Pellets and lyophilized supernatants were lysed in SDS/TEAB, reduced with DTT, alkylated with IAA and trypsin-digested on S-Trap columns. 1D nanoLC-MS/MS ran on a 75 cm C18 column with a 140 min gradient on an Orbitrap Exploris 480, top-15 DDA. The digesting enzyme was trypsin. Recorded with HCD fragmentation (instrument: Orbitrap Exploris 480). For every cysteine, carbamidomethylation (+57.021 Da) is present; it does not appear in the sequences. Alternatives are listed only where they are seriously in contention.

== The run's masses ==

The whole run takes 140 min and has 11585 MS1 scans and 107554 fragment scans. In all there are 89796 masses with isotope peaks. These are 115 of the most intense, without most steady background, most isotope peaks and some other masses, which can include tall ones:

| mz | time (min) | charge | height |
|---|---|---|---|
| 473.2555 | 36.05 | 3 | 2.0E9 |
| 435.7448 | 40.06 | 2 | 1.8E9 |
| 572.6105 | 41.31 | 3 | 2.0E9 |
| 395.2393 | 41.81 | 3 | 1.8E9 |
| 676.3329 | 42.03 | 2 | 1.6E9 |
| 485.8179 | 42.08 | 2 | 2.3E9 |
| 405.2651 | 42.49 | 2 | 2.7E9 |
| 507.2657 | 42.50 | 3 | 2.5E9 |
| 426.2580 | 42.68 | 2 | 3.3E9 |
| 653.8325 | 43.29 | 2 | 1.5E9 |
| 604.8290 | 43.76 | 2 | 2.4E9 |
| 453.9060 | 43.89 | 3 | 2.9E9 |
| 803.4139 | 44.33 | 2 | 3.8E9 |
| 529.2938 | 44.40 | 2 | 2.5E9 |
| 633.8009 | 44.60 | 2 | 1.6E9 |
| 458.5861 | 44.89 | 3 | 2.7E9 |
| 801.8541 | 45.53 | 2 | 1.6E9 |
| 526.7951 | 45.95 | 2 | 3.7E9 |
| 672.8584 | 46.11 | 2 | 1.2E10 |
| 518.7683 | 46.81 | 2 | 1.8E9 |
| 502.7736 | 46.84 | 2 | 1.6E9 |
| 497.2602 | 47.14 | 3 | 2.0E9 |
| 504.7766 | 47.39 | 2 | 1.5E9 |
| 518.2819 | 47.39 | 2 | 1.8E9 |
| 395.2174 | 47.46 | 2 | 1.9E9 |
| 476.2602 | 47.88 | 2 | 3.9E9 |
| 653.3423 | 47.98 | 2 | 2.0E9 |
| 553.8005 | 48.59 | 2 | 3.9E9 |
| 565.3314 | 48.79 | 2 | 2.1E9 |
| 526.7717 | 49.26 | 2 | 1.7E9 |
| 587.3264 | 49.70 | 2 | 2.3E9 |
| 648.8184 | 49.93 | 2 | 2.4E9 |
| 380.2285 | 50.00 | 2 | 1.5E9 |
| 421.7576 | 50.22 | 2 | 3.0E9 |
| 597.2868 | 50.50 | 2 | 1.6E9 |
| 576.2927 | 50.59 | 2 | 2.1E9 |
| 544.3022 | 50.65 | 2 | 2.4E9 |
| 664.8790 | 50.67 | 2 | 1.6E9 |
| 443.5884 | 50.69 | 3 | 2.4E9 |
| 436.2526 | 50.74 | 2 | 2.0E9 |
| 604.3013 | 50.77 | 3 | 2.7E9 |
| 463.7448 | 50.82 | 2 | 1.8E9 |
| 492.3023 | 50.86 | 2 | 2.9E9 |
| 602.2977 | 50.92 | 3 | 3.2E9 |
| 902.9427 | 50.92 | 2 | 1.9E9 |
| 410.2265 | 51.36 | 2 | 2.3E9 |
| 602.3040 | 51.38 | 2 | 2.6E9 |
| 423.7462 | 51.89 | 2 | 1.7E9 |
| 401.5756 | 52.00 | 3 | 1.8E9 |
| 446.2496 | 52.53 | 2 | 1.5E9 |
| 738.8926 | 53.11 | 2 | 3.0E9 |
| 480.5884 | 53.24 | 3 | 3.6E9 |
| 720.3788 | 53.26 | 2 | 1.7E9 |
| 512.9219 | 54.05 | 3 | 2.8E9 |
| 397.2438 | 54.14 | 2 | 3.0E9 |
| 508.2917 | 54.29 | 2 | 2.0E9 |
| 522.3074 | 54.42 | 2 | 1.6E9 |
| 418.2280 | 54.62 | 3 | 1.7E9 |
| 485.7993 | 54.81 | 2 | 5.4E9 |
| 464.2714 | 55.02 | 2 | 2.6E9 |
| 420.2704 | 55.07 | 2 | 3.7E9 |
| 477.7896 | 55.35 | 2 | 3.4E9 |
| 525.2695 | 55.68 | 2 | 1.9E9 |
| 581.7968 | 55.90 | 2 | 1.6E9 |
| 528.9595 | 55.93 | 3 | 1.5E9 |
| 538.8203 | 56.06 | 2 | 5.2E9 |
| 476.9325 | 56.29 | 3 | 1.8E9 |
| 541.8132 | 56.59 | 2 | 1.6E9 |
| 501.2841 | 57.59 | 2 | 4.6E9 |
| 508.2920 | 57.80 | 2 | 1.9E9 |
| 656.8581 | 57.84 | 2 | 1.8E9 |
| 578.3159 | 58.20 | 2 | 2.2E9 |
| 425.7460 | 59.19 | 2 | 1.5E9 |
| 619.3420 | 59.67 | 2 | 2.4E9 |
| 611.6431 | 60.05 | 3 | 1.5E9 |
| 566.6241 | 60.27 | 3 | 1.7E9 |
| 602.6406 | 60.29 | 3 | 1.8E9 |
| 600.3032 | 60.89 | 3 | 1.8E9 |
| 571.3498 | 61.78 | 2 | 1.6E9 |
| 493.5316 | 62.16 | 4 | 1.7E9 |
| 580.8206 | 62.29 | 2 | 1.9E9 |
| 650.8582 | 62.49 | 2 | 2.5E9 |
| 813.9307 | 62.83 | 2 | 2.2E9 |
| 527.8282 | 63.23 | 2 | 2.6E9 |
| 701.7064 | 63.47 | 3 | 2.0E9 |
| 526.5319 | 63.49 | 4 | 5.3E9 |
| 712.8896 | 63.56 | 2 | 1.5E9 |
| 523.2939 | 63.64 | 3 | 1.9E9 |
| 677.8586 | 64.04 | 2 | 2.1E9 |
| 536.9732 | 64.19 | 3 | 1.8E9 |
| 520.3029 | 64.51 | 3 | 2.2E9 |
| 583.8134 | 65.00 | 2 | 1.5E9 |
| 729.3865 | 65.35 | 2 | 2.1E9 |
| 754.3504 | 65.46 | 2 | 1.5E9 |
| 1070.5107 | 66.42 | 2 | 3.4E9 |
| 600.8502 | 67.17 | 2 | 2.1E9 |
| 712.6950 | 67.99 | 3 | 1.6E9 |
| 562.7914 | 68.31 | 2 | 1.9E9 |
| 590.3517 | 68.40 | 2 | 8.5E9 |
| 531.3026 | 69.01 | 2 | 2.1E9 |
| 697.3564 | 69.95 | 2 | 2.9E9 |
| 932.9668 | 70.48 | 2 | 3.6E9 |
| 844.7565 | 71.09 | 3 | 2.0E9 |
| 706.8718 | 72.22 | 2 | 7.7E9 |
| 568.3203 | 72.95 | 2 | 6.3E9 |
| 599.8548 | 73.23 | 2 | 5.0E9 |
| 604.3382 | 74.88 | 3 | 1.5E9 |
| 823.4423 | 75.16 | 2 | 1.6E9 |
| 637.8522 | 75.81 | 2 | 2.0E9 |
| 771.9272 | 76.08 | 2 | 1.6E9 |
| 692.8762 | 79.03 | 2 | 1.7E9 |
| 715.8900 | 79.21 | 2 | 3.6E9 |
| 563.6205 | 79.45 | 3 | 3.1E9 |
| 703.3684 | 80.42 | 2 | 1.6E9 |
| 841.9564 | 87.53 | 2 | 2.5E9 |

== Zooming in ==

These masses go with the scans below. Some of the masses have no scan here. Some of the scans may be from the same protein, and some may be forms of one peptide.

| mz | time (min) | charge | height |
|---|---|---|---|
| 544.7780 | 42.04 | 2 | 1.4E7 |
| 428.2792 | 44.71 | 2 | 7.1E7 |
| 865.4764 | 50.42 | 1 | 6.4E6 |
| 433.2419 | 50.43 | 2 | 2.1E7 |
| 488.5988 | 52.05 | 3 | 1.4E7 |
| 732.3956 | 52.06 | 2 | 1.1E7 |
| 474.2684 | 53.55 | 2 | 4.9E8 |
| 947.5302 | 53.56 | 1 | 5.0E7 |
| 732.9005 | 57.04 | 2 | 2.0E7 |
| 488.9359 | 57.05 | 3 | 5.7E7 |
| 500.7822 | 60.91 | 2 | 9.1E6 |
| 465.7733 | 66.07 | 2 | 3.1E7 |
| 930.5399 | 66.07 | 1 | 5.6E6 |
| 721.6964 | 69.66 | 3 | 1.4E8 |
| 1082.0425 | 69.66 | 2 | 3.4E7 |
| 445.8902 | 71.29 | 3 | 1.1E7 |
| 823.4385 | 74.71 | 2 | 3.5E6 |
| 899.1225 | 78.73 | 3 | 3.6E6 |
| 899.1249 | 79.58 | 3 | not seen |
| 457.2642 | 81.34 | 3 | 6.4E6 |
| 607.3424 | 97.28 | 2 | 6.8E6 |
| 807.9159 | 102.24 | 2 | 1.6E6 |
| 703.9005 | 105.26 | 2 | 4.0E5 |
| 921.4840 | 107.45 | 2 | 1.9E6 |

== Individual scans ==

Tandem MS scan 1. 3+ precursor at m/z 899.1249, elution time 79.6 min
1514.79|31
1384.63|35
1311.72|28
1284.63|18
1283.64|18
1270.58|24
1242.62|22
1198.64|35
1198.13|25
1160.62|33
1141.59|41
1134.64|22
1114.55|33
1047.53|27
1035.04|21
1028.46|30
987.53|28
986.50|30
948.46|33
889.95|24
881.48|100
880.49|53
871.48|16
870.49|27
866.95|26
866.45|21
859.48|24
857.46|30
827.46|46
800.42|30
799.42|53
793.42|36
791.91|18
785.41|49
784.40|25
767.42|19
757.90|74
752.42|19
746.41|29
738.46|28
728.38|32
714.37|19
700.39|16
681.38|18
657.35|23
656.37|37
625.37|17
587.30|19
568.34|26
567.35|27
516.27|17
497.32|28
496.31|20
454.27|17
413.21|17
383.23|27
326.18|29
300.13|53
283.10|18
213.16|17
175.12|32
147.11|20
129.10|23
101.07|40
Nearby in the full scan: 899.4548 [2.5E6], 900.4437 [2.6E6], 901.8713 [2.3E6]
What it could be:
1. NREVVADEDLENPNLQIALSEAQK	very likely
Source protein: Transcription termination/antitermination protein NusA (nusA, A0A3E4KRS6, Bacteroides intestinalis)
Peak assignments: 101.07 immonium Q, 129.10 y1-18, 147.11 y1, 326.18 b6-18^2, 656.37 y12^2, 657.35 y6-18, 728.38 y7-18, 746.41 y7, 784.40 b7, 859.48 y8, 987.53 y9, 1028.46 b9, 1270.58 b11, 1311.72 y12, 1384.63 b12

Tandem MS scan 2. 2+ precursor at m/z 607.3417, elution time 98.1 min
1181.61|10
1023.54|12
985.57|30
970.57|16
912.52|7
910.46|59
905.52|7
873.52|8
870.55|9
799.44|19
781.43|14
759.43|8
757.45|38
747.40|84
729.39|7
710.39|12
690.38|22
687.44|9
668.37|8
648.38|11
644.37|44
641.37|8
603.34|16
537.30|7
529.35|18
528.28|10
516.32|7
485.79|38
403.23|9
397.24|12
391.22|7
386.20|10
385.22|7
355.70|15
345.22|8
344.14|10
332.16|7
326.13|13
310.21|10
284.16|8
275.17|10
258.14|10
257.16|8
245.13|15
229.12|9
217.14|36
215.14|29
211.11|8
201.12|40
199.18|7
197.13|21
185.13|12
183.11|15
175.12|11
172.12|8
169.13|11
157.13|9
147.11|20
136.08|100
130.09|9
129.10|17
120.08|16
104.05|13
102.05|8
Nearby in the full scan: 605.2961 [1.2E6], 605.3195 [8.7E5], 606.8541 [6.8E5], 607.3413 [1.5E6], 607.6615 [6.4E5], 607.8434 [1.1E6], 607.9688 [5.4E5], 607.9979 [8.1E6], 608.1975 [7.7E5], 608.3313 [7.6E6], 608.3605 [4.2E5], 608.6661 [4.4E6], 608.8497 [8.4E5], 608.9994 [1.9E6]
What it could be:
1. EVDLLDAIAVR	near certain
Source protein: GDP-L-fucose synthase (fcl, A0A6N2RPF8, Bacteroides intestinalis)
Peak assignments: 102.05 a1, 175.12 y1, 201.12 a2, 211.11 b2-18, 229.12 b2, 257.16 y2-17, 326.13 b3-18, 344.14 b3, 345.22 y3, 529.35 y5, 644.37 y6, 757.45 y7, 870.55 y8, 985.57 y9
Likely also present: MLSPVLSALYGSSLQQK, charge 3, m/z 608.00; its peaks: 147.11 y1, 245.13 b2, 275.17 y2, 332.16 b3, 403.23 y3, 528.28 b5, 603.34 y5, 641.37 b6, 690.38 y6, 747.40 y7, 799.44 b8, 910.46 y8, 912.52 b9, 1023.54 y9, 1181.61 y11

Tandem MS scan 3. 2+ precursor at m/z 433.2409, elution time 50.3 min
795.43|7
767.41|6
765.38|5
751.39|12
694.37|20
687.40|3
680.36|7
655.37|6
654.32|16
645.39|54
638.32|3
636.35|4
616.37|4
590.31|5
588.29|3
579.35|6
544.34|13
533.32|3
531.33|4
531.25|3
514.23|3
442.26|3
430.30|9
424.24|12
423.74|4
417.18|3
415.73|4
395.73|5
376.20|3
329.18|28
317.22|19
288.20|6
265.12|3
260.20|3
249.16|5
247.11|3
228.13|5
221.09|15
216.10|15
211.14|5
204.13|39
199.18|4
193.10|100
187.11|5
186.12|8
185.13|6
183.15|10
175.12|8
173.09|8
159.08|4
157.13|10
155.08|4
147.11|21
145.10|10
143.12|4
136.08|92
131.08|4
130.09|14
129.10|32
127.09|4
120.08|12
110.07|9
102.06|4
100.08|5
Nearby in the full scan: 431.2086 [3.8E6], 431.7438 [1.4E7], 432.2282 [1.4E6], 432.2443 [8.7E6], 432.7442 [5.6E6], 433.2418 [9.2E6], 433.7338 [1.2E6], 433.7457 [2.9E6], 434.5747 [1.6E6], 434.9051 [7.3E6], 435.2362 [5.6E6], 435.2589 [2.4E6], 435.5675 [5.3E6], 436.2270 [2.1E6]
What it could be:
1. GYTNLIGK	near certain
Source protein: GDP-L-fucose synthase (fcl, A0A6N2RPF8, Bacteroides intestinalis)
Peak assignments: 129.10 y1-18, 130.09 y1-17, 136.08 immonium Y, 147.11 y1, 186.12 y2-18, 187.11 y2-17, 193.10 a2, 204.13 y2, 216.10 TN internal, 221.09 b2, 228.13 NL internal, 247.11 YT-18 internal, 265.12 YT internal, 317.22 y3, 329.18 TNL internal, 395.73 y7-18^2, 424.24 precursor-18^2, 430.30 y4, 442.26 TNLI internal, 531.25 b5-18, 544.34 y5, 645.39 y6

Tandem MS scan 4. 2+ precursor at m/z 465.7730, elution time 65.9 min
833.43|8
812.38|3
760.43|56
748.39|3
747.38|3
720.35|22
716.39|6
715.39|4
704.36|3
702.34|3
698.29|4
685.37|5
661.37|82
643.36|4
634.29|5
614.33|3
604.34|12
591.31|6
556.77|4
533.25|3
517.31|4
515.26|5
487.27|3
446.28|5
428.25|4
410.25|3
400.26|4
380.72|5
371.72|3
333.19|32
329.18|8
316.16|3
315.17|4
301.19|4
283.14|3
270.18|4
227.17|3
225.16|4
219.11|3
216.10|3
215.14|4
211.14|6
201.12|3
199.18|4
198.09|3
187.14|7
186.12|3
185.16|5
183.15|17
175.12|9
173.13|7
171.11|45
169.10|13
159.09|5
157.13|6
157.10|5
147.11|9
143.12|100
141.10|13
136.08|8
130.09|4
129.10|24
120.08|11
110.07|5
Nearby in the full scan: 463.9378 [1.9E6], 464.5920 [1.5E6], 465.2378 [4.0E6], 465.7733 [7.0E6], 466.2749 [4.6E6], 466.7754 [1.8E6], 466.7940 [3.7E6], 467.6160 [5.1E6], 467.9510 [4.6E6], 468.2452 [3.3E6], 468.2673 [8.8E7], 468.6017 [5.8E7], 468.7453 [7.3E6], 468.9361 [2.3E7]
What it could be:
1. GLVGSAIWK	near certain
Source protein: GDP-L-fucose synthase (fcl, A0A6N2RPF8, Bacteroides intestinalis)
Peak assignments: 129.10 y1-18, 130.09 y1-17, 143.12 a2, 147.11 y1, 157.10 VG internal, 159.09 immonium W, 171.11 b2, 198.09 GSA-18 internal, 216.10 GSA internal, 270.18 b3, 315.17 VGSA internal, 316.16 y2-17, 329.18 GSAI internal, 333.19 y2, 371.72 y7-18^2, 380.72 y7^2, 446.28 y3, 517.31 y4, 604.34 y5, 643.36 y6-18, 661.37 y6, 760.43 y7

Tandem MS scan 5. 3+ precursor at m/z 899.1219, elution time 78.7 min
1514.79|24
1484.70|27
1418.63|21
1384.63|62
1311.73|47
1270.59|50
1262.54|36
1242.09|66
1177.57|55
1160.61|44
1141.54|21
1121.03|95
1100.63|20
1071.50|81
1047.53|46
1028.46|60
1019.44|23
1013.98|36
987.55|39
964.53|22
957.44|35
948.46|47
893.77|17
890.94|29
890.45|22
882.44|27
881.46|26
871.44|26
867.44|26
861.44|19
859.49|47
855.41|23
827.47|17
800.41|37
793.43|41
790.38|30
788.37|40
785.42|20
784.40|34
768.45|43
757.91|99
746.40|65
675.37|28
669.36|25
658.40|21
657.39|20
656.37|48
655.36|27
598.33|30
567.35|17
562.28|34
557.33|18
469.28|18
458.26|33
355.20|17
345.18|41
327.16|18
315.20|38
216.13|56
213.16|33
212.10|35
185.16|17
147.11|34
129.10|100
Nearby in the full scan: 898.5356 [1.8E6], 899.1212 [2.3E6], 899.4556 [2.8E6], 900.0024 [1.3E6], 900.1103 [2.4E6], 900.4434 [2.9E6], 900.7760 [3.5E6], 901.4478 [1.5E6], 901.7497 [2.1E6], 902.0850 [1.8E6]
The same precursor as scan 1. Recurring here: that scan's b11, b12, y1, y7, y8, y9, y12 and y12^2.
What it could be:
1. NREVVADEDLENPNLQIALSEAQK	near certain
Source protein: Transcription termination/antitermination protein NusA (nusA, A0A3E4KRS6, Bacteroides intestinalis)
Peak assignments: 129.10 y1-18, 147.11 y1, 469.28 NLQI internal, 562.28 y5, 598.33 b5, 656.37 y12^2, 669.36 b6, 675.37 y6, 746.40 y7, 784.40 b7, 859.49 y8, 987.55 y9, 1028.46 b9, 1100.63 y10, 1141.54 b10, 1270.59 b11, 1311.73 y12, 1384.63 b12
Likely also present: SKEIVDISGLTHGVGWCAPQQGACK, charge 3, m/z 900.11; its peaks: 216.13 b2, 345.18 b3, 458.26 b4, 557.33 b5, 788.37 y7, 1019.44 y9, 1262.54 y11, 1418.63 y13

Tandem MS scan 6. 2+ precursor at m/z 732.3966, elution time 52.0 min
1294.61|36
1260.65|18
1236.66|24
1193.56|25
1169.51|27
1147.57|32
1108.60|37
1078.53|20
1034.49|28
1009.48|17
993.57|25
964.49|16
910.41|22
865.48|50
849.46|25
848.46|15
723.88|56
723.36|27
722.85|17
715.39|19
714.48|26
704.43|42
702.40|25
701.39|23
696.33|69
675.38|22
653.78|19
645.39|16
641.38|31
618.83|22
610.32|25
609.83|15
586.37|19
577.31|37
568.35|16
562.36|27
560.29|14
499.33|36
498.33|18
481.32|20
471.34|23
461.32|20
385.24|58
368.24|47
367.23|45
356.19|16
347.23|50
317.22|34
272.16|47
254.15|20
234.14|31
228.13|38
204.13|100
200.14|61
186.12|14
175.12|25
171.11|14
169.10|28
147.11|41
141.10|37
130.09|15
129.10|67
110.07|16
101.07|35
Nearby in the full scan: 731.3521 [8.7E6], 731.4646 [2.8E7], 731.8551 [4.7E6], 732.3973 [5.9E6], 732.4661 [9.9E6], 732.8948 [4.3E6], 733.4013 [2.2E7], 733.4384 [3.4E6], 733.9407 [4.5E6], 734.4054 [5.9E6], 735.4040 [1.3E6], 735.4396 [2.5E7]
Compared with scan 3, the neutral mass is about 598.31 Da heavier. The peaks in common include that scan's y1, y2, y3 and y6.
What it could be:
1. NLQDKGYTNLIGK	near certain
Source protein: GDP-L-fucose synthase (fcl, A0A6N2RPF8, Bacteroides intestinalis)
Peak assignments: 101.07 immonium Q, 129.10 y1-18, 130.09 y1-17, 147.11 y1, 186.12 y2-18, 200.14 a2, 204.13 y2, 228.13 b2, 317.22 y3, 356.19 b3, 609.83 y11-18^2, 610.32 y11-17^2, 618.83 y11^2, 645.39 y6, 675.38 y12^2, 723.88 precursor-17^2, 865.48 y8, 993.57 y9, 1034.49 b9, 1108.60 y10, 1147.57 b10, 1236.66 y11, 1260.65 b11

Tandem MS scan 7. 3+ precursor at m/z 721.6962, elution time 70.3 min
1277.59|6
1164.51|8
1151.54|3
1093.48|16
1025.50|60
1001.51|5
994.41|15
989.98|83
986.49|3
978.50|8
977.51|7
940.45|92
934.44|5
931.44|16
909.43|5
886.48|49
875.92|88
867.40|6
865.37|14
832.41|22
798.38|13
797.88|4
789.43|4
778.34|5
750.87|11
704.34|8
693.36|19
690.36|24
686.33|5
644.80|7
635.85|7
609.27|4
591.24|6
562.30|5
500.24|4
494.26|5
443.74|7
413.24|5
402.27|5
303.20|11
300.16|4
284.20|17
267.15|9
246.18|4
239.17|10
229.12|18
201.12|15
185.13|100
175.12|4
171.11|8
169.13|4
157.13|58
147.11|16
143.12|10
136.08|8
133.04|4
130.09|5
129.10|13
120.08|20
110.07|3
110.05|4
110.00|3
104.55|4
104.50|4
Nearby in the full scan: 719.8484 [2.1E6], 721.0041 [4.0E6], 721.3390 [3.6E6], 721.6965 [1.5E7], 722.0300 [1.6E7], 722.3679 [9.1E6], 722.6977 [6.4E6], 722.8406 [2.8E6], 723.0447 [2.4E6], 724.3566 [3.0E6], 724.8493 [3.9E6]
What it could be:
1. IAVESYDDRIDPVGACVGVK	near certain
Source protein: Transcription termination/antitermination protein NusA (nusA, A0A3E4KRS6, Bacteroides intestinalis)
Peak assignments: 129.10 y1-18, 130.09 y1-17, 133.04 immonium C(cam), 136.08 immonium Y, 143.12 AV-28 internal, 147.11 y1, 157.13 a2, 171.11 AV internal, 185.13 b2, 201.12 VE-28 internal, 229.12 VE internal, 246.18 y2, 284.20 b3, 300.16 AVE internal, 303.20 y3, 402.27 y4, 413.24 b4, 443.74 y9^2, 562.30 y5, 635.85 y12^2, 690.36 y7, 693.36 y13^2, 750.87 y14^2, 789.43 y8, 832.41 y15^2, 867.40 y16-17^2, 875.92 y16^2, 886.48 y9, 931.44 y17-18^2, 940.45 y17^2, 989.98 y18^2, 1001.51 y10, 1025.50 y19^2, 1277.59 b11

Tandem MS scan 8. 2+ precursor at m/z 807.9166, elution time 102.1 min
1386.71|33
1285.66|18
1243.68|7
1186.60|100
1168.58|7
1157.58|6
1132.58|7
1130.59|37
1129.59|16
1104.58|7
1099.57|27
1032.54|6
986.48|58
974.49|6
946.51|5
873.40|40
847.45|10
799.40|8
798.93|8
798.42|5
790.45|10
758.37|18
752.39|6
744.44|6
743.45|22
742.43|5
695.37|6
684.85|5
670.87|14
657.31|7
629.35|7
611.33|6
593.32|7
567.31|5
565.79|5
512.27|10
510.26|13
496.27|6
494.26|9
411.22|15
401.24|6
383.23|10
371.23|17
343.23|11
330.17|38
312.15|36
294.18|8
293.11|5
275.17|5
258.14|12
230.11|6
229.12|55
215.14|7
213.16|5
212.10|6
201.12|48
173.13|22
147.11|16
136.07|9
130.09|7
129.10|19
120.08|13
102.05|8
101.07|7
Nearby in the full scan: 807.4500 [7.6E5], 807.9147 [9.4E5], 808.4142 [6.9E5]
What it could be:
1. VETVSLIDTFSEFK	near certain
Source protein: Transcription termination/antitermination protein NusA (nusA, A0A3E4KRS6, Bacteroides intestinalis)
Peak assignments: 102.05 immonium E, 120.08 immonium F, 129.10 y1-18, 130.09 y1-17, 147.11 y1, 201.12 a2, 229.12 b2, 294.18 y2, 312.15 b3-18, 330.17 b3, 401.24 TVSL internal, 411.22 b4-18, 510.26 y4, 629.35 b6, 684.85 y12-18^2, 742.43 b7, 758.37 y6, 799.40 precursor-17^2, 873.40 y7, 986.48 y8, 1099.57 y9, 1168.58 y10-18, 1186.60 y10, 1285.66 y11, 1386.71 y12

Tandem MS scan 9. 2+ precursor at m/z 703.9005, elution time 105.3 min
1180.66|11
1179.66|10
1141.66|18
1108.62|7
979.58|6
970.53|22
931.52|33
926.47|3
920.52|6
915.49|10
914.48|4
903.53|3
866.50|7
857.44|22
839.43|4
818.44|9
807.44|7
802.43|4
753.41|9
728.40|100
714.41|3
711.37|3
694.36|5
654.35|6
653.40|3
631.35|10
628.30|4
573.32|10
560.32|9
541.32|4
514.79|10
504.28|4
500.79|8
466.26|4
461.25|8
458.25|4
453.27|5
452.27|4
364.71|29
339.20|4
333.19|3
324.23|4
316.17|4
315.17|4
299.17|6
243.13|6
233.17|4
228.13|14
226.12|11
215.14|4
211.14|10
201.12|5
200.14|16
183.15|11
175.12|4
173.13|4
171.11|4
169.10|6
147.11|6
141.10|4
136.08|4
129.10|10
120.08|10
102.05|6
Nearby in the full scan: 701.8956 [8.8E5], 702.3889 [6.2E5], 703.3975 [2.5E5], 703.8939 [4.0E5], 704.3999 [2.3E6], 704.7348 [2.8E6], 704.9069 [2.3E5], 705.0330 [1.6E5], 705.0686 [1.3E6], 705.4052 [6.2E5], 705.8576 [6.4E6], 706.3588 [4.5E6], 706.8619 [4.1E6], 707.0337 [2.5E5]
What it could be:
1. NLAELIVSTVGYK	near certain
Source protein: GDP-L-fucose synthase (fcl, A0A6N2RPF8, Bacteroides intestinalis)
Peak assignments: 102.05 immonium E, 129.10 y1-18, 136.08 immonium Y, 147.11 y1, 200.14 a2, 228.13 b2, 299.17 b3, 466.26 y4, 654.35 y6, 753.41 y7, 866.50 y8, 979.58 y9, 1108.62 y10, 1179.66 y11, 1180.66 y11 isotope

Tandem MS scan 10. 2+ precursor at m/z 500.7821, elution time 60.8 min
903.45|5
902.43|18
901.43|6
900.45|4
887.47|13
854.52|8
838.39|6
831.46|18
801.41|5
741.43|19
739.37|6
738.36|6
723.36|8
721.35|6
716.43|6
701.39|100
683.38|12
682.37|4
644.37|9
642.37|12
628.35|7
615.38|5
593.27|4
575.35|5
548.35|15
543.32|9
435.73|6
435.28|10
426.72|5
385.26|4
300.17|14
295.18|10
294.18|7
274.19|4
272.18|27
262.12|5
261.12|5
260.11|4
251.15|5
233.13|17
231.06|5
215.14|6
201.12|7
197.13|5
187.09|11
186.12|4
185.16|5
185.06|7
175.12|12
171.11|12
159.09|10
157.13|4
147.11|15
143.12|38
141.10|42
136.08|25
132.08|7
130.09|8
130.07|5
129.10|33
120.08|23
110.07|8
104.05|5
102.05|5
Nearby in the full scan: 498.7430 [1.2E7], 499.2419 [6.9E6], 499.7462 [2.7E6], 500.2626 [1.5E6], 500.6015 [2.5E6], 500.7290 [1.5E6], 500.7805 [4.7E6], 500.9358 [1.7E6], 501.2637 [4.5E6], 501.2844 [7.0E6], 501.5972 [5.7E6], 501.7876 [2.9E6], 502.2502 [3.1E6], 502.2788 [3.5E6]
What it could be:
1. LWGTGTPLR	near certain
Source protein: GDP-L-fucose synthase (fcl, A0A6N2RPF8, Bacteroides intestinalis)
Peak assignments: 159.09 immonium W, 175.12 y1, 272.18 a2, 300.17 b2, 385.26 y3, 435.73 y8-17^2, 543.32 y5, 644.37 y6, 683.38 y7-18, 701.39 y7, 887.47 y8

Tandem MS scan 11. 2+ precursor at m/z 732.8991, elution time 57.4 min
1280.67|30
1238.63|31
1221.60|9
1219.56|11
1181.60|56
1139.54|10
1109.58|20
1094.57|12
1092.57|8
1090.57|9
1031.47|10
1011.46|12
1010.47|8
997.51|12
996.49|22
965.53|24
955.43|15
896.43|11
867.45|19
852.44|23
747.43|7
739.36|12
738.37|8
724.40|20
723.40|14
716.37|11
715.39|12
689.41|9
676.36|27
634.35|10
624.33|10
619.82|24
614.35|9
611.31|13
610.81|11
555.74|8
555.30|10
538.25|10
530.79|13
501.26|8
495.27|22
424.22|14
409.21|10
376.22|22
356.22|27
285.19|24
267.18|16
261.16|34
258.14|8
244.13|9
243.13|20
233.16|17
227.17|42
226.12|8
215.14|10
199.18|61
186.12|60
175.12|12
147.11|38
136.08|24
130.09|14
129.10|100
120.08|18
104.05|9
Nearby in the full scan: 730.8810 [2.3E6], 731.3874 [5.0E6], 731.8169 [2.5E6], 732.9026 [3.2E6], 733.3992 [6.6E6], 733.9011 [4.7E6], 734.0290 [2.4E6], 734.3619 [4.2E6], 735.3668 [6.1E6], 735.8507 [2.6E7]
What it could be:
1. ILELEKDSIYNK	near certain
Source protein: Transcription termination/antitermination protein NusA (nusA, A0A3E4KRS6, Bacteroides intestinalis)
Peak assignments: 129.10 y1-18, 130.09 y1-17, 136.08 immonium Y, 147.11 y1, 199.18 a2, 215.14 LE-28 internal, 227.17 b2, 243.13 LE internal, 244.13 y2-17, 258.14 EK internal, 261.16 y2, 356.22 b3, 424.22 y3, 555.30 y9^2, 610.81 y10-18^2, 611.31 y10-18^2 isotope, 619.82 y10^2, 624.33 y5, 676.36 y11^2, 739.36 y6, 867.45 y7, 996.49 y8, 1109.58 y9, 1221.60 y10-17, 1238.63 y10

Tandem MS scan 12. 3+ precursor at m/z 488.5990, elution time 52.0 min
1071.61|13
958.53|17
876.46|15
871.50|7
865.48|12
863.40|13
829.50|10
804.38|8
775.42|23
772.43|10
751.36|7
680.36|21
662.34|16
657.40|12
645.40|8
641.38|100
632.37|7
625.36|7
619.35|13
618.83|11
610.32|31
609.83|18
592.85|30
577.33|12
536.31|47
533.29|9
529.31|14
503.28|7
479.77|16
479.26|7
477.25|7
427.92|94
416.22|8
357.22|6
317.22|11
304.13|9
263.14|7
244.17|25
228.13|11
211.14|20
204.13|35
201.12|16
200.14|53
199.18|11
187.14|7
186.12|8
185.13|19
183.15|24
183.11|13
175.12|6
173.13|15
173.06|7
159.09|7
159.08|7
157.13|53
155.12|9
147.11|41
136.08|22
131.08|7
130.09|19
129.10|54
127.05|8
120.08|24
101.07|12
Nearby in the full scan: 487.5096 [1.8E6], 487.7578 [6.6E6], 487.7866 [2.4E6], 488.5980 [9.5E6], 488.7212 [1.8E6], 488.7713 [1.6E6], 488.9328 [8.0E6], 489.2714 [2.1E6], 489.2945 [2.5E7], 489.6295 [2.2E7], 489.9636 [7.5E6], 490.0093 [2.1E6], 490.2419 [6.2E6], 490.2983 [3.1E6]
The same neutral mass as scan 6, in a different charge state and at about the same time. Shared peaks include that scan's b2, y1, y2, y3, y6, y8 and y11^2.
What it could be:
1. NLQDKGYTNLIGK	near certain
Source protein: GDP-L-fucose synthase (fcl, A0A6N2RPF8, Bacteroides intestinalis)
Peak assignments: 101.07 immonium Q, 129.10 y1-18, 130.09 y1-17, 136.08 immonium Y, 147.11 y1, 186.12 y2-18, 200.14 a2, 204.13 y2, 228.13 b2, 317.22 y3, 609.83 y11-18^2, 610.32 y11-17^2, 618.83 y11^2, 645.40 y6, 865.48 y8
Likely also present: ALPLLSVDKPREK, charge 3, m/z 489.29; its peaks: 185.13 b2, 529.31 y4, 657.40 y5, 772.43 y6, 871.50 y7, 958.53 y8, 1071.61 y9

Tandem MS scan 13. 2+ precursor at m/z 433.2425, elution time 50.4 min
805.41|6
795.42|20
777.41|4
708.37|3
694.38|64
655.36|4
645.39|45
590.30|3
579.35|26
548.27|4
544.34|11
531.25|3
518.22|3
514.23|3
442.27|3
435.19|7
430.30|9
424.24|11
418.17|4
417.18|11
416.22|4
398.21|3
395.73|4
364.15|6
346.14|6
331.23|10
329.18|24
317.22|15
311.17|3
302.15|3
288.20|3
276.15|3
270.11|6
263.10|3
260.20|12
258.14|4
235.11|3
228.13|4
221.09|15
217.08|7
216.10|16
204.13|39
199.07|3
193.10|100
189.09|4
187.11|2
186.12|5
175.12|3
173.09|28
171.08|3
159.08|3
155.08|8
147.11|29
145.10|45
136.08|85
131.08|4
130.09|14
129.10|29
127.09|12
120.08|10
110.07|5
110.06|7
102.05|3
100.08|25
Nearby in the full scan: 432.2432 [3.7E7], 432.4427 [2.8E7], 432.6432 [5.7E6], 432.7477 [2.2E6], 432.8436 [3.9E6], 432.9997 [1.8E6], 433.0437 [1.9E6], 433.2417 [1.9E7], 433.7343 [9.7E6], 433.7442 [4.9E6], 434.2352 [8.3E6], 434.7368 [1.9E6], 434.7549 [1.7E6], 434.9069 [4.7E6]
The same precursor as scan 3 and at about the same time. The peaks in common include that scan's b2, y1, y2, y3, y4, y5 and y6.
What it could be:
1. GYTNLIGK	near certain
Source protein: GDP-L-fucose synthase (fcl, A0A6N2RPF8, Bacteroides intestinalis)
Peak assignments: 129.10 y1-18, 130.09 y1-17, 136.08 immonium Y, 147.11 y1, 186.12 y2-18, 187.11 y2-17, 193.10 a2, 204.13 y2, 216.10 TN internal, 221.09 b2, 228.13 NL internal, 311.17 TNL-18 internal, 317.22 y3, 329.18 TNL internal, 395.73 y7-18^2, 418.17 b4-18, 424.24 precursor-18^2, 430.30 y4, 442.27 TNLI internal, 531.25 b5-18, 544.34 y5, 645.39 y6

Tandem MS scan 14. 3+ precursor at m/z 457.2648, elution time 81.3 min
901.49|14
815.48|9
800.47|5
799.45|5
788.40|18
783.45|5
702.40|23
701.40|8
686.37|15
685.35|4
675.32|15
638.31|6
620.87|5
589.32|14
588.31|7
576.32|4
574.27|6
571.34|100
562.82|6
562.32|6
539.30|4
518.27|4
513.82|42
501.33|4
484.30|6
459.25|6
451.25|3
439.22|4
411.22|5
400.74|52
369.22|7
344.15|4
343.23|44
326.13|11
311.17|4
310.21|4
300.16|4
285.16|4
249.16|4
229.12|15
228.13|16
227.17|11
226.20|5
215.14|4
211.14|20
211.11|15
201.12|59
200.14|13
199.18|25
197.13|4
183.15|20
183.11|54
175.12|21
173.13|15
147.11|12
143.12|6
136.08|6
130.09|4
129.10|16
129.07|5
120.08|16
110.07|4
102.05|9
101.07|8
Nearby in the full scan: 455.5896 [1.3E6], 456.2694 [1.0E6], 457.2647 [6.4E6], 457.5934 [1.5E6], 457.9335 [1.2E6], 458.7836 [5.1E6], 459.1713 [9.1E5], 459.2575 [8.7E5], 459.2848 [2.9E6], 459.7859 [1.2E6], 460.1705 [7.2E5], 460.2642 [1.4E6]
Compared with scan 2, this peptide measures about 156.10 Da heavier. Recurring here: scan 2's b2 and y1. Shifted by that mass: scan 2's y3 to 501.33 (y4 here), y6 to 800.47 (y7 here).
What it could be:
1. EVDLLDAIAVRR	near certain
Source protein: GDP-L-fucose synthase (fcl, A0A6N2RPF8, Bacteroides intestinalis)
Peak assignments: 102.05 a1, 175.12 y1, 199.18 LL-28 internal, 201.12 a2, 211.11 b2-18, 227.17 LL internal, 229.12 b2, 300.16 LDA internal, 326.13 b3-18, 343.23 y6^2, 400.74 y7^2, 439.22 b4-18, 484.30 y4-17, 501.33 y4, 513.82 y9^2, 571.34 y10^2, 620.87 y11^2, 783.45 y7-17, 800.47 y7
Likely also present: AGLNILLTDFHR, charge 3, m/z 457.26; its peaks: 129.07 b2, 459.25 y3, 574.27 y4, 675.32 y5, 788.40 y6, 901.49 y7

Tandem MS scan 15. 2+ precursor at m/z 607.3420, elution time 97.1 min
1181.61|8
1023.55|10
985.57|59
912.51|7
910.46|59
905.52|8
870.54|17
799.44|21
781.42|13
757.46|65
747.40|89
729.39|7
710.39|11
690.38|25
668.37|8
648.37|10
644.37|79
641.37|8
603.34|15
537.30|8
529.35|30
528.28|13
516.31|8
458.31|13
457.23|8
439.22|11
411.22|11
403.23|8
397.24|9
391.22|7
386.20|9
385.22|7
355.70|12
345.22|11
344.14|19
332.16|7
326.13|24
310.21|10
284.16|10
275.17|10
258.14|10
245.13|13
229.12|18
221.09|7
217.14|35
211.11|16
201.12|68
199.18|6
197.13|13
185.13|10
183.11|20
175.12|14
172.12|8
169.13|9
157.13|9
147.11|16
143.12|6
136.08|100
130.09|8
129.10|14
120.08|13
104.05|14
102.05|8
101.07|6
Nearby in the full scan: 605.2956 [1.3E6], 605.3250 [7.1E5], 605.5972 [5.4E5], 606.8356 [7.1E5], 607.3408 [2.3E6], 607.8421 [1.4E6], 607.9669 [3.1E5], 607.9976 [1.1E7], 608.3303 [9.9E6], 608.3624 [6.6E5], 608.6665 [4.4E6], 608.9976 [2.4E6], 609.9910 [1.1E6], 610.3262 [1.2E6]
Same precursor as scan 2. Shared peaks include scan 2's b3, y1, y3, y5, y6, y7, y8 and y9.
What it could be:
1. EVDLLDAIAVR	near certain
Source protein: GDP-L-fucose synthase (fcl, A0A6N2RPF8, Bacteroides intestinalis)
Peak assignments: 102.05 a1, 175.12 y1, 201.12 a2, 211.11 b2-18, 229.12 b2, 326.13 b3-18, 344.14 b3, 345.22 y3, 439.22 b4-18, 457.23 b4, 458.31 y4, 529.35 y5, 644.37 y6, 757.46 y7, 870.54 y8, 985.57 y9
Likely also present: MLSPVLSALYGSSLQQK, charge 3, m/z 608.00; its peaks: 147.11 y1, 245.13 b2, 275.17 y2, 332.16 b3, 516.31 y4, 528.28 b5, 603.34 y5, 641.37 b6, 690.38 y6, 747.40 y7, 799.44 b8, 910.46 y8, 1023.55 y9, 1181.61 y11

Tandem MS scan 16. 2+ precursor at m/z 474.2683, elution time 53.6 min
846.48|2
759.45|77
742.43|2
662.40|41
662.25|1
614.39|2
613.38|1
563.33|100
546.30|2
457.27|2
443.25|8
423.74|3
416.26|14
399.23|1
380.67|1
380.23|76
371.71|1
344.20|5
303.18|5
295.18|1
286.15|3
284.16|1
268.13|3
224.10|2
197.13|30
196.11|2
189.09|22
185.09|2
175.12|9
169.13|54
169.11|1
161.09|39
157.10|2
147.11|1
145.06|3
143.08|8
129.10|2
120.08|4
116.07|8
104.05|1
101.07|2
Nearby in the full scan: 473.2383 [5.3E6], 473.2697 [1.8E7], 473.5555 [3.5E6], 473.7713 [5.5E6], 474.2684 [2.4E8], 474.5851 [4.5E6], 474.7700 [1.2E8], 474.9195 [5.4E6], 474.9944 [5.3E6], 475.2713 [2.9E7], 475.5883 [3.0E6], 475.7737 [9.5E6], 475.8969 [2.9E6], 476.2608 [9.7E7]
What it could be:
1. TSPVFLQR	near certain
Source protein: Transcription termination/antitermination protein NusA (nusA, A0A3E4KRS6, Bacteroides intestinalis)
Peak assignments: 101.07 immonium Q, 120.08 immonium F, 157.10 SP-28 internal, 161.09 a2, 169.13 PV-28 internal, 175.12 y1, 185.09 SP internal, 189.09 b2, 197.13 PV internal, 268.13 b3-18, 284.16 SPV internal, 286.15 y2-17, 303.18 y2, 344.20 PVF internal, 371.71 y6-17^2, 380.23 y6^2, 399.23 y3-17, 416.26 y3, 423.74 y7^2, 546.30 y4-17, 563.33 y4, 662.40 y5, 742.43 y6-17, 759.45 y6, 846.48 y7

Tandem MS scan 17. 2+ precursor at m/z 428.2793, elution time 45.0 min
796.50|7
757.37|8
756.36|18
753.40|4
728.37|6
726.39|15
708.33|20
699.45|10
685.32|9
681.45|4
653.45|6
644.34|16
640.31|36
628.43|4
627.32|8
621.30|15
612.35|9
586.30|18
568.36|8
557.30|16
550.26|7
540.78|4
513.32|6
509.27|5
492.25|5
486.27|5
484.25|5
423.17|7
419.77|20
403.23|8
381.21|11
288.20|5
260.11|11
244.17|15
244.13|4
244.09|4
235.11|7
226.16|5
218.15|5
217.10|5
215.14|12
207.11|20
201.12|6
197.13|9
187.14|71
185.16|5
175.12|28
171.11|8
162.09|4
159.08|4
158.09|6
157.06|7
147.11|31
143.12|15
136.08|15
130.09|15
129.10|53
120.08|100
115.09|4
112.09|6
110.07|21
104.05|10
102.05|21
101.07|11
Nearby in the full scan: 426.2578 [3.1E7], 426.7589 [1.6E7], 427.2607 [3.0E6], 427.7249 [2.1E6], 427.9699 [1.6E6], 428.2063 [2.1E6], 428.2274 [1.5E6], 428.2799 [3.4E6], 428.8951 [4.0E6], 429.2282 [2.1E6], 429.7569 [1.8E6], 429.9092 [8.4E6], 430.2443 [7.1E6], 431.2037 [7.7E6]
What it could be:
1. RAILNLR	toss-up
2. NIARILR	toss-up
Source protein: Transcription termination/antitermination protein NusA (nusA, A0A3E4KRS6, Bacteroides intestinalis), if the peptide is right
Peak assignments (top candidate): 112.09 immonium R-17, 158.09 y1-17, 175.12 y1, 288.20 y2, 419.77 precursor-17^2, 568.36 b5, 628.43 y5, 653.45 a6, 681.45 b6, 699.45 y6
Likely also present: TLMQYAK, charge 2, m/z 427.72; its peaks: 147.11 y1, 215.14 b2, 218.15 y2, 381.21 y3, 509.27 y4, 640.31 y5, 753.40 y6

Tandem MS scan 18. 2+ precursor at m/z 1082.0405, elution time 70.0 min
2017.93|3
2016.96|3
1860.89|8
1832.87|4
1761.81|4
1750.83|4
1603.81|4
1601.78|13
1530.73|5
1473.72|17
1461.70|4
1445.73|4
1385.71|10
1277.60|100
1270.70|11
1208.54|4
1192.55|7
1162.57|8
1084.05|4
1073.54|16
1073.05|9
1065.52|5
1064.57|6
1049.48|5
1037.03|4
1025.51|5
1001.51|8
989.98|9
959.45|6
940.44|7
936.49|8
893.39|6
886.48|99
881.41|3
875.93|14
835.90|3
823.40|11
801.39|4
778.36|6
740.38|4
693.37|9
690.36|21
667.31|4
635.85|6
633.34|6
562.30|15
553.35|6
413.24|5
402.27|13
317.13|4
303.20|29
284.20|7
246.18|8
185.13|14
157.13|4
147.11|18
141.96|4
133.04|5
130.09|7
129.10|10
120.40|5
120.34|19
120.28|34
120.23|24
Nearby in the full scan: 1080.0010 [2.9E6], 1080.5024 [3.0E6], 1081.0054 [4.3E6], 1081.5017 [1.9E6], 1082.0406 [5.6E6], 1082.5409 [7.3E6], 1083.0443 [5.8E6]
The same neutral mass as scan 7, in a different charge state and at about the same time. The peaks in common include that scan's y9, y10, y12^2, y13^2, y16^2, y17^2, y18^2 and y19^2.
What it could be:
1. IAVESYDDRIDPVGACVGVK	near certain
Source protein: Transcription termination/antitermination protein NusA (nusA, A0A3E4KRS6, Bacteroides intestinalis)
Peak assignments: 129.10 y1-18, 130.09 y1-17, 133.04 immonium C(cam), 147.11 y1, 157.13 a2, 185.13 b2, 246.18 y2, 284.20 b3, 303.20 y3, 317.13 CVG internal, 402.27 y4, 413.24 b4, 562.30 y5, 633.34 y6, 635.85 y12^2, 690.36 y7, 693.37 y13^2, 778.36 b7, 801.39 b15^2, 823.40 y15-18^2, 875.93 y16^2, 881.41 b16^2, 886.48 y9, 893.39 b8, 940.44 y17^2, 959.45 b18^2, 989.98 y18^2, 1001.51 y10, 1025.51 y19^2, 1049.48 b9, 1073.05 precursor-18^2, 1073.54 precursor-17^2, 1162.57 b10, 1270.70 y12, 1277.60 b11, 1385.71 y13, 1445.73 a13, 1473.72 b13, 1530.73 b14, 1601.78 b15, 1750.83 y16, 1761.81 b16, 1860.89 b17, 2016.96 b19

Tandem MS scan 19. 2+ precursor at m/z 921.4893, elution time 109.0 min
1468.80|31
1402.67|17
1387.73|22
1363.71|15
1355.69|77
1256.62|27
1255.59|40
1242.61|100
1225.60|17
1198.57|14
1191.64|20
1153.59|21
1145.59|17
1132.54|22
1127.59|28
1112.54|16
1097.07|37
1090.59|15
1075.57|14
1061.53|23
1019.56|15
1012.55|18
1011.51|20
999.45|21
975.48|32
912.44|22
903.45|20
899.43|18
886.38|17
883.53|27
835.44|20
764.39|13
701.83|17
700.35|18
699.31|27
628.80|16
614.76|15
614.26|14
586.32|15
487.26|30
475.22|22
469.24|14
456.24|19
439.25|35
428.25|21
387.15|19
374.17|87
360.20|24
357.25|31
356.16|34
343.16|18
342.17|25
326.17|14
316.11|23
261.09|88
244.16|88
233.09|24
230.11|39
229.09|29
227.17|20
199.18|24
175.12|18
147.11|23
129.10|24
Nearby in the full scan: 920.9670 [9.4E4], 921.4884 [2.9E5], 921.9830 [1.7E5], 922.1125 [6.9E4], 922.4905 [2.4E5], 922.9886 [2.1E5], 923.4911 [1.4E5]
What it could be:
1. EMLLLDDEGNELLLPK	very likely
Source protein: Transcription termination/antitermination protein NusA (nusA, A0A3E4KRS6, Bacteroides intestinalis)
Peak assignments: 129.10 y1-18, 147.11 y1, 199.18 LL-28 internal, 227.17 LL internal, 233.09 a2, 244.16 y2, 261.09 b2, 356.16 b3-18, 357.25 y3, 374.17 b3, 469.24 b4-18, 487.26 b4, 883.53 y8, 1127.59 y10, 1242.61 y11, 1355.69 y12, 1468.80 y13

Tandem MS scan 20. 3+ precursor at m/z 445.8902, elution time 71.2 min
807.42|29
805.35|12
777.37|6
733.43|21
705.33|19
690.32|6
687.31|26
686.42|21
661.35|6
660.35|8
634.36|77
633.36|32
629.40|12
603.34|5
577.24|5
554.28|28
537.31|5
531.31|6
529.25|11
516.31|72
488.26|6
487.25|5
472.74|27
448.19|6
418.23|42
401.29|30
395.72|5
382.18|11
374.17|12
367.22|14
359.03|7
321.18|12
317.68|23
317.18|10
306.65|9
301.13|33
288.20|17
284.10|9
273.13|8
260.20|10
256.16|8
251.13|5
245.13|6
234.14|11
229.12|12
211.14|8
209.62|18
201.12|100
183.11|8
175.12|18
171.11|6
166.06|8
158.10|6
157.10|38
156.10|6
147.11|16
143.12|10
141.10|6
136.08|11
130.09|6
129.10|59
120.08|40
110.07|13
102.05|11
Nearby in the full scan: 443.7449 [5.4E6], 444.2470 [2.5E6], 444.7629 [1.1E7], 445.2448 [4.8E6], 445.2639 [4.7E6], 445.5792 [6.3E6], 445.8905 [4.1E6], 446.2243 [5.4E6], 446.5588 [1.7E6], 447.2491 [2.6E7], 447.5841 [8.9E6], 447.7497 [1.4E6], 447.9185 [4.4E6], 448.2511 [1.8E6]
What it could be:
1. DIYHFELPSSK	near certain
Source protein: Histidine biosynthesis bifunctional protein HisB (hisB, Q8ABA7, Bacteroides thetaiotaomicron)
Peak assignments: 102.05 immonium E, 110.07 immonium H, 120.08 immonium F, 129.10 y1-18, 130.09 y1-17, 136.08 immonium Y, 147.11 y1, 201.12 a2, 209.62 y4^2, 229.12 b2, 234.14 y2, 321.18 y3, 374.17 b3-18, 418.23 y4, 448.19 YHF internal, 472.74 y8^2, 487.25 FELP internal, 531.31 y5, 554.28 y9^2, 577.24 YHFE internal, 660.35 y6, 805.35 b6, 807.42 y7
Likely also present: ENRFTGLDLLR, charge 3, m/z 445.24; its peaks: 175.12 y1, 288.20 y2, 401.29 y3, 516.31 y4, 629.40 y5, 686.42 y6, 705.33 b6

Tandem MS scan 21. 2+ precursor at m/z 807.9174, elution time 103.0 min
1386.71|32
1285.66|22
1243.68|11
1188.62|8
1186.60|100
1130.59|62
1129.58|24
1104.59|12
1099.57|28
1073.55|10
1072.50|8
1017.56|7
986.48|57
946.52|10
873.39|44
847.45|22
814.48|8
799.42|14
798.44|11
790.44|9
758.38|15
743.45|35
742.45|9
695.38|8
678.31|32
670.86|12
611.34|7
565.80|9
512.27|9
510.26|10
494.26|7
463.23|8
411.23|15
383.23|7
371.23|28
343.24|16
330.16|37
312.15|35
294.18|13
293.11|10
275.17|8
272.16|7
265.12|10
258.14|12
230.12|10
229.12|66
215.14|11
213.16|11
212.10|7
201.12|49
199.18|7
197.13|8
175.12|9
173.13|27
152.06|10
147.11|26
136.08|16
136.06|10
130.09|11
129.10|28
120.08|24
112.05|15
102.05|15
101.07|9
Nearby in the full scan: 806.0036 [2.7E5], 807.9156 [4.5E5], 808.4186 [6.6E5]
Same precursor as scan 8. The peaks in common include that scan's y4, y6, y7, y8, y9, y10, y11 and y12.
What it could be:
1. VETVSLIDTFSEFK	near certain
Source protein: Transcription termination/antitermination protein NusA (nusA, A0A3E4KRS6, Bacteroides intestinalis)
Peak assignments: 102.05 immonium E, 120.08 immonium F, 129.10 y1-18, 130.09 y1-17, 147.11 y1, 201.12 a2, 229.12 b2, 294.18 y2, 312.15 b3-18, 330.16 b3, 411.23 b4-18, 510.26 y4, 611.34 b6-18, 758.38 y6, 873.39 y7, 986.48 y8, 1099.57 y9, 1186.60 y10, 1285.66 y11, 1386.71 y12

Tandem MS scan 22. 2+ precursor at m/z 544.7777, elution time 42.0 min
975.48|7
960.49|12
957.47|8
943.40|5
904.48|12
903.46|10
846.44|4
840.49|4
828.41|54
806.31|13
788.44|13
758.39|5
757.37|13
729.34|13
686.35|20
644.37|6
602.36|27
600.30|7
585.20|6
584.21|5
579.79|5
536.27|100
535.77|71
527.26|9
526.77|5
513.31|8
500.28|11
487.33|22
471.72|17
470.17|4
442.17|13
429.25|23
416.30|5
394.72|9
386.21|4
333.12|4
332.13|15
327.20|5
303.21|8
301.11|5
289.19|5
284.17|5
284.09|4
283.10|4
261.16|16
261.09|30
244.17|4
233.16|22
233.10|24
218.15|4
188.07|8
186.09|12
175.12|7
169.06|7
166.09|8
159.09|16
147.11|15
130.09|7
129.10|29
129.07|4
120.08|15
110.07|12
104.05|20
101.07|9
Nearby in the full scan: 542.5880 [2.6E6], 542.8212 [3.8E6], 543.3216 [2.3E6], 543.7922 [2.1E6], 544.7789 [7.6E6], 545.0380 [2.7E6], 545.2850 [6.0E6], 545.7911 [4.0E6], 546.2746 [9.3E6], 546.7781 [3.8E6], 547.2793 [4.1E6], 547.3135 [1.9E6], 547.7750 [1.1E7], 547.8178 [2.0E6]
What it could be:
1. QGDWDAIRK	near certain
Source protein: GDP-L-fucose synthase (fcl, A0A6N2RPF8, Bacteroides intestinalis)
Peak assignments: 101.07 a1, 129.10 y1-18, 130.09 y1-17, 147.11 y1, 159.09 immonium W, 169.06 b2-17, 186.09 b2, 283.10 b3-18, 284.09 b3-17, 301.11 b3, 303.21 y2, 386.21 y6-17^2, 394.72 y6^2, 470.17 b4-17, 471.72 b8^2, 487.33 y4, 535.77 precursor-18^2, 536.27 precursor-17^2, 584.21 b5-18, 585.20 b5-17, 602.36 y5, 788.44 y6, 903.46 y7, 960.49 y8

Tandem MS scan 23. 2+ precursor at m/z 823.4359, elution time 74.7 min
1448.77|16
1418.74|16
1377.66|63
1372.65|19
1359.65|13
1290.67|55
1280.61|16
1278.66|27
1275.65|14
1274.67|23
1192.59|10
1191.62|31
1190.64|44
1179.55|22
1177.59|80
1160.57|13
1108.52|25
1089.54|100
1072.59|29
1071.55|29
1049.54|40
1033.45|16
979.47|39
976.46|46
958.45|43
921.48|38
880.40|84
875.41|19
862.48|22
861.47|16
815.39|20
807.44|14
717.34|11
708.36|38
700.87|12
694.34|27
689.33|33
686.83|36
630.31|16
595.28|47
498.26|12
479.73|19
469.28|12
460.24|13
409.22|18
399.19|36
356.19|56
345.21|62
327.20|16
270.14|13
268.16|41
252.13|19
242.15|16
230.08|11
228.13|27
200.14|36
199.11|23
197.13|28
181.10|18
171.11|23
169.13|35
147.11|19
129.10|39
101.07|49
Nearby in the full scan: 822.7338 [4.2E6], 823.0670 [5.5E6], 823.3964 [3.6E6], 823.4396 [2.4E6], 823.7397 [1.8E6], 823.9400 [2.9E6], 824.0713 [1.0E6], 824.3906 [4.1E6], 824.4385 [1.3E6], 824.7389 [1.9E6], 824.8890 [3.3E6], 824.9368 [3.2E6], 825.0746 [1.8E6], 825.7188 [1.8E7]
What it could be:
1. NLQIQQNVIGESFR	near certain
Source protein: GDP-L-fucose synthase (fcl, A0A6N2RPF8, Bacteroides intestinalis)
Peak assignments: 101.07 immonium Q, 200.14 a2, 228.13 b2, 327.20 NVI internal, 356.19 b3, 409.22 y3, 469.28 b4, 595.28 y5, 700.87 y12-18^2, 708.36 y6, 807.44 y7, 921.48 y8, 1049.54 y9, 1160.57 y10-17, 1177.59 y10, 1290.67 y11, 1418.74 y12

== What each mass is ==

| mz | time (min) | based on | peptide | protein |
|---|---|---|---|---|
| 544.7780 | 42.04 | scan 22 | QGDWDAIRK | fcl |
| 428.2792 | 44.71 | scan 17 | RAILNLR (only a guess) | nusA, if the peptide is right |
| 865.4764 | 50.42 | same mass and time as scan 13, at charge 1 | GYTNLIGK | fcl |
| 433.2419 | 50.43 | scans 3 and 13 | GYTNLIGK | fcl |
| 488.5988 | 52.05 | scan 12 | NLQDKGYTNLIGK | fcl |
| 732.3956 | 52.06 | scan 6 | NLQDKGYTNLIGK | fcl |
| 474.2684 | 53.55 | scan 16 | TSPVFLQR | nusA |
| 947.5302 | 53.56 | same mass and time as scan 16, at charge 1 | TSPVFLQR | nusA |
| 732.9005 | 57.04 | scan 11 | ILELEKDSIYNK | nusA |
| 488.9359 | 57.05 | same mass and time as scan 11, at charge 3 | ILELEKDSIYNK | nusA |
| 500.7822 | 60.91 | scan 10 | LWGTGTPLR | fcl |
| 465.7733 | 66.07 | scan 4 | GLVGSAIWK | fcl |
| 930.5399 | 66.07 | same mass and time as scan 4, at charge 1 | GLVGSAIWK | fcl |
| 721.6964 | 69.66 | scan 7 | IAVESYDDRIDPVGACVGVK | nusA |
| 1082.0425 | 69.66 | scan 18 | IAVESYDDRIDPVGACVGVK | nusA |
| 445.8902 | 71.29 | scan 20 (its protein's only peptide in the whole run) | DIYHFELPSSK | hisB (rests on one peptide) |
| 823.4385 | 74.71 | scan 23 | NLQIQQNVIGESFR | fcl |
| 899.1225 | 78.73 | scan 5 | NREVVADEDLENPNLQIALSEAQK | nusA |
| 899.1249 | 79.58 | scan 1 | NREVVADEDLENPNLQIALSEAQK | nusA |
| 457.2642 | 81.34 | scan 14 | EVDLLDAIAVRR | fcl |
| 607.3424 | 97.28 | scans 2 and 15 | EVDLLDAIAVR | fcl |
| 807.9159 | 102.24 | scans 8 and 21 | VETVSLIDTFSEFK | nusA |
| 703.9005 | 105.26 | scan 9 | NLAELIVSTVGYK | fcl |
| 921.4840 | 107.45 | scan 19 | EMLLLDDEGNELLLPK | nusA |

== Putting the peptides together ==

- Scans 1, 5, 7, 8, 11, 16, 18, 19 and 21: 6 peptides of Transcription termination/antitermination protein NusA (nusA, A0A3E4KRS6, Bacteroides intestinalis). These scans cover residues 5-18, 66-89, 125-136, 156-171, 207-214 and 243-262 of its 440 residues. Scan 17 may belong here too.
- Scans 2, 3, 4, 6, 9, 10, 12, 13, 14, 15, 22 and 23: 9 peptides of GDP-L-fucose synthase (fcl, A0A6N2RPF8, Bacteroides intestinalis). These scans cover residues 15-36, 40-51, 85-98, 198-206, 241-249 and 298-310 of its 358 residues.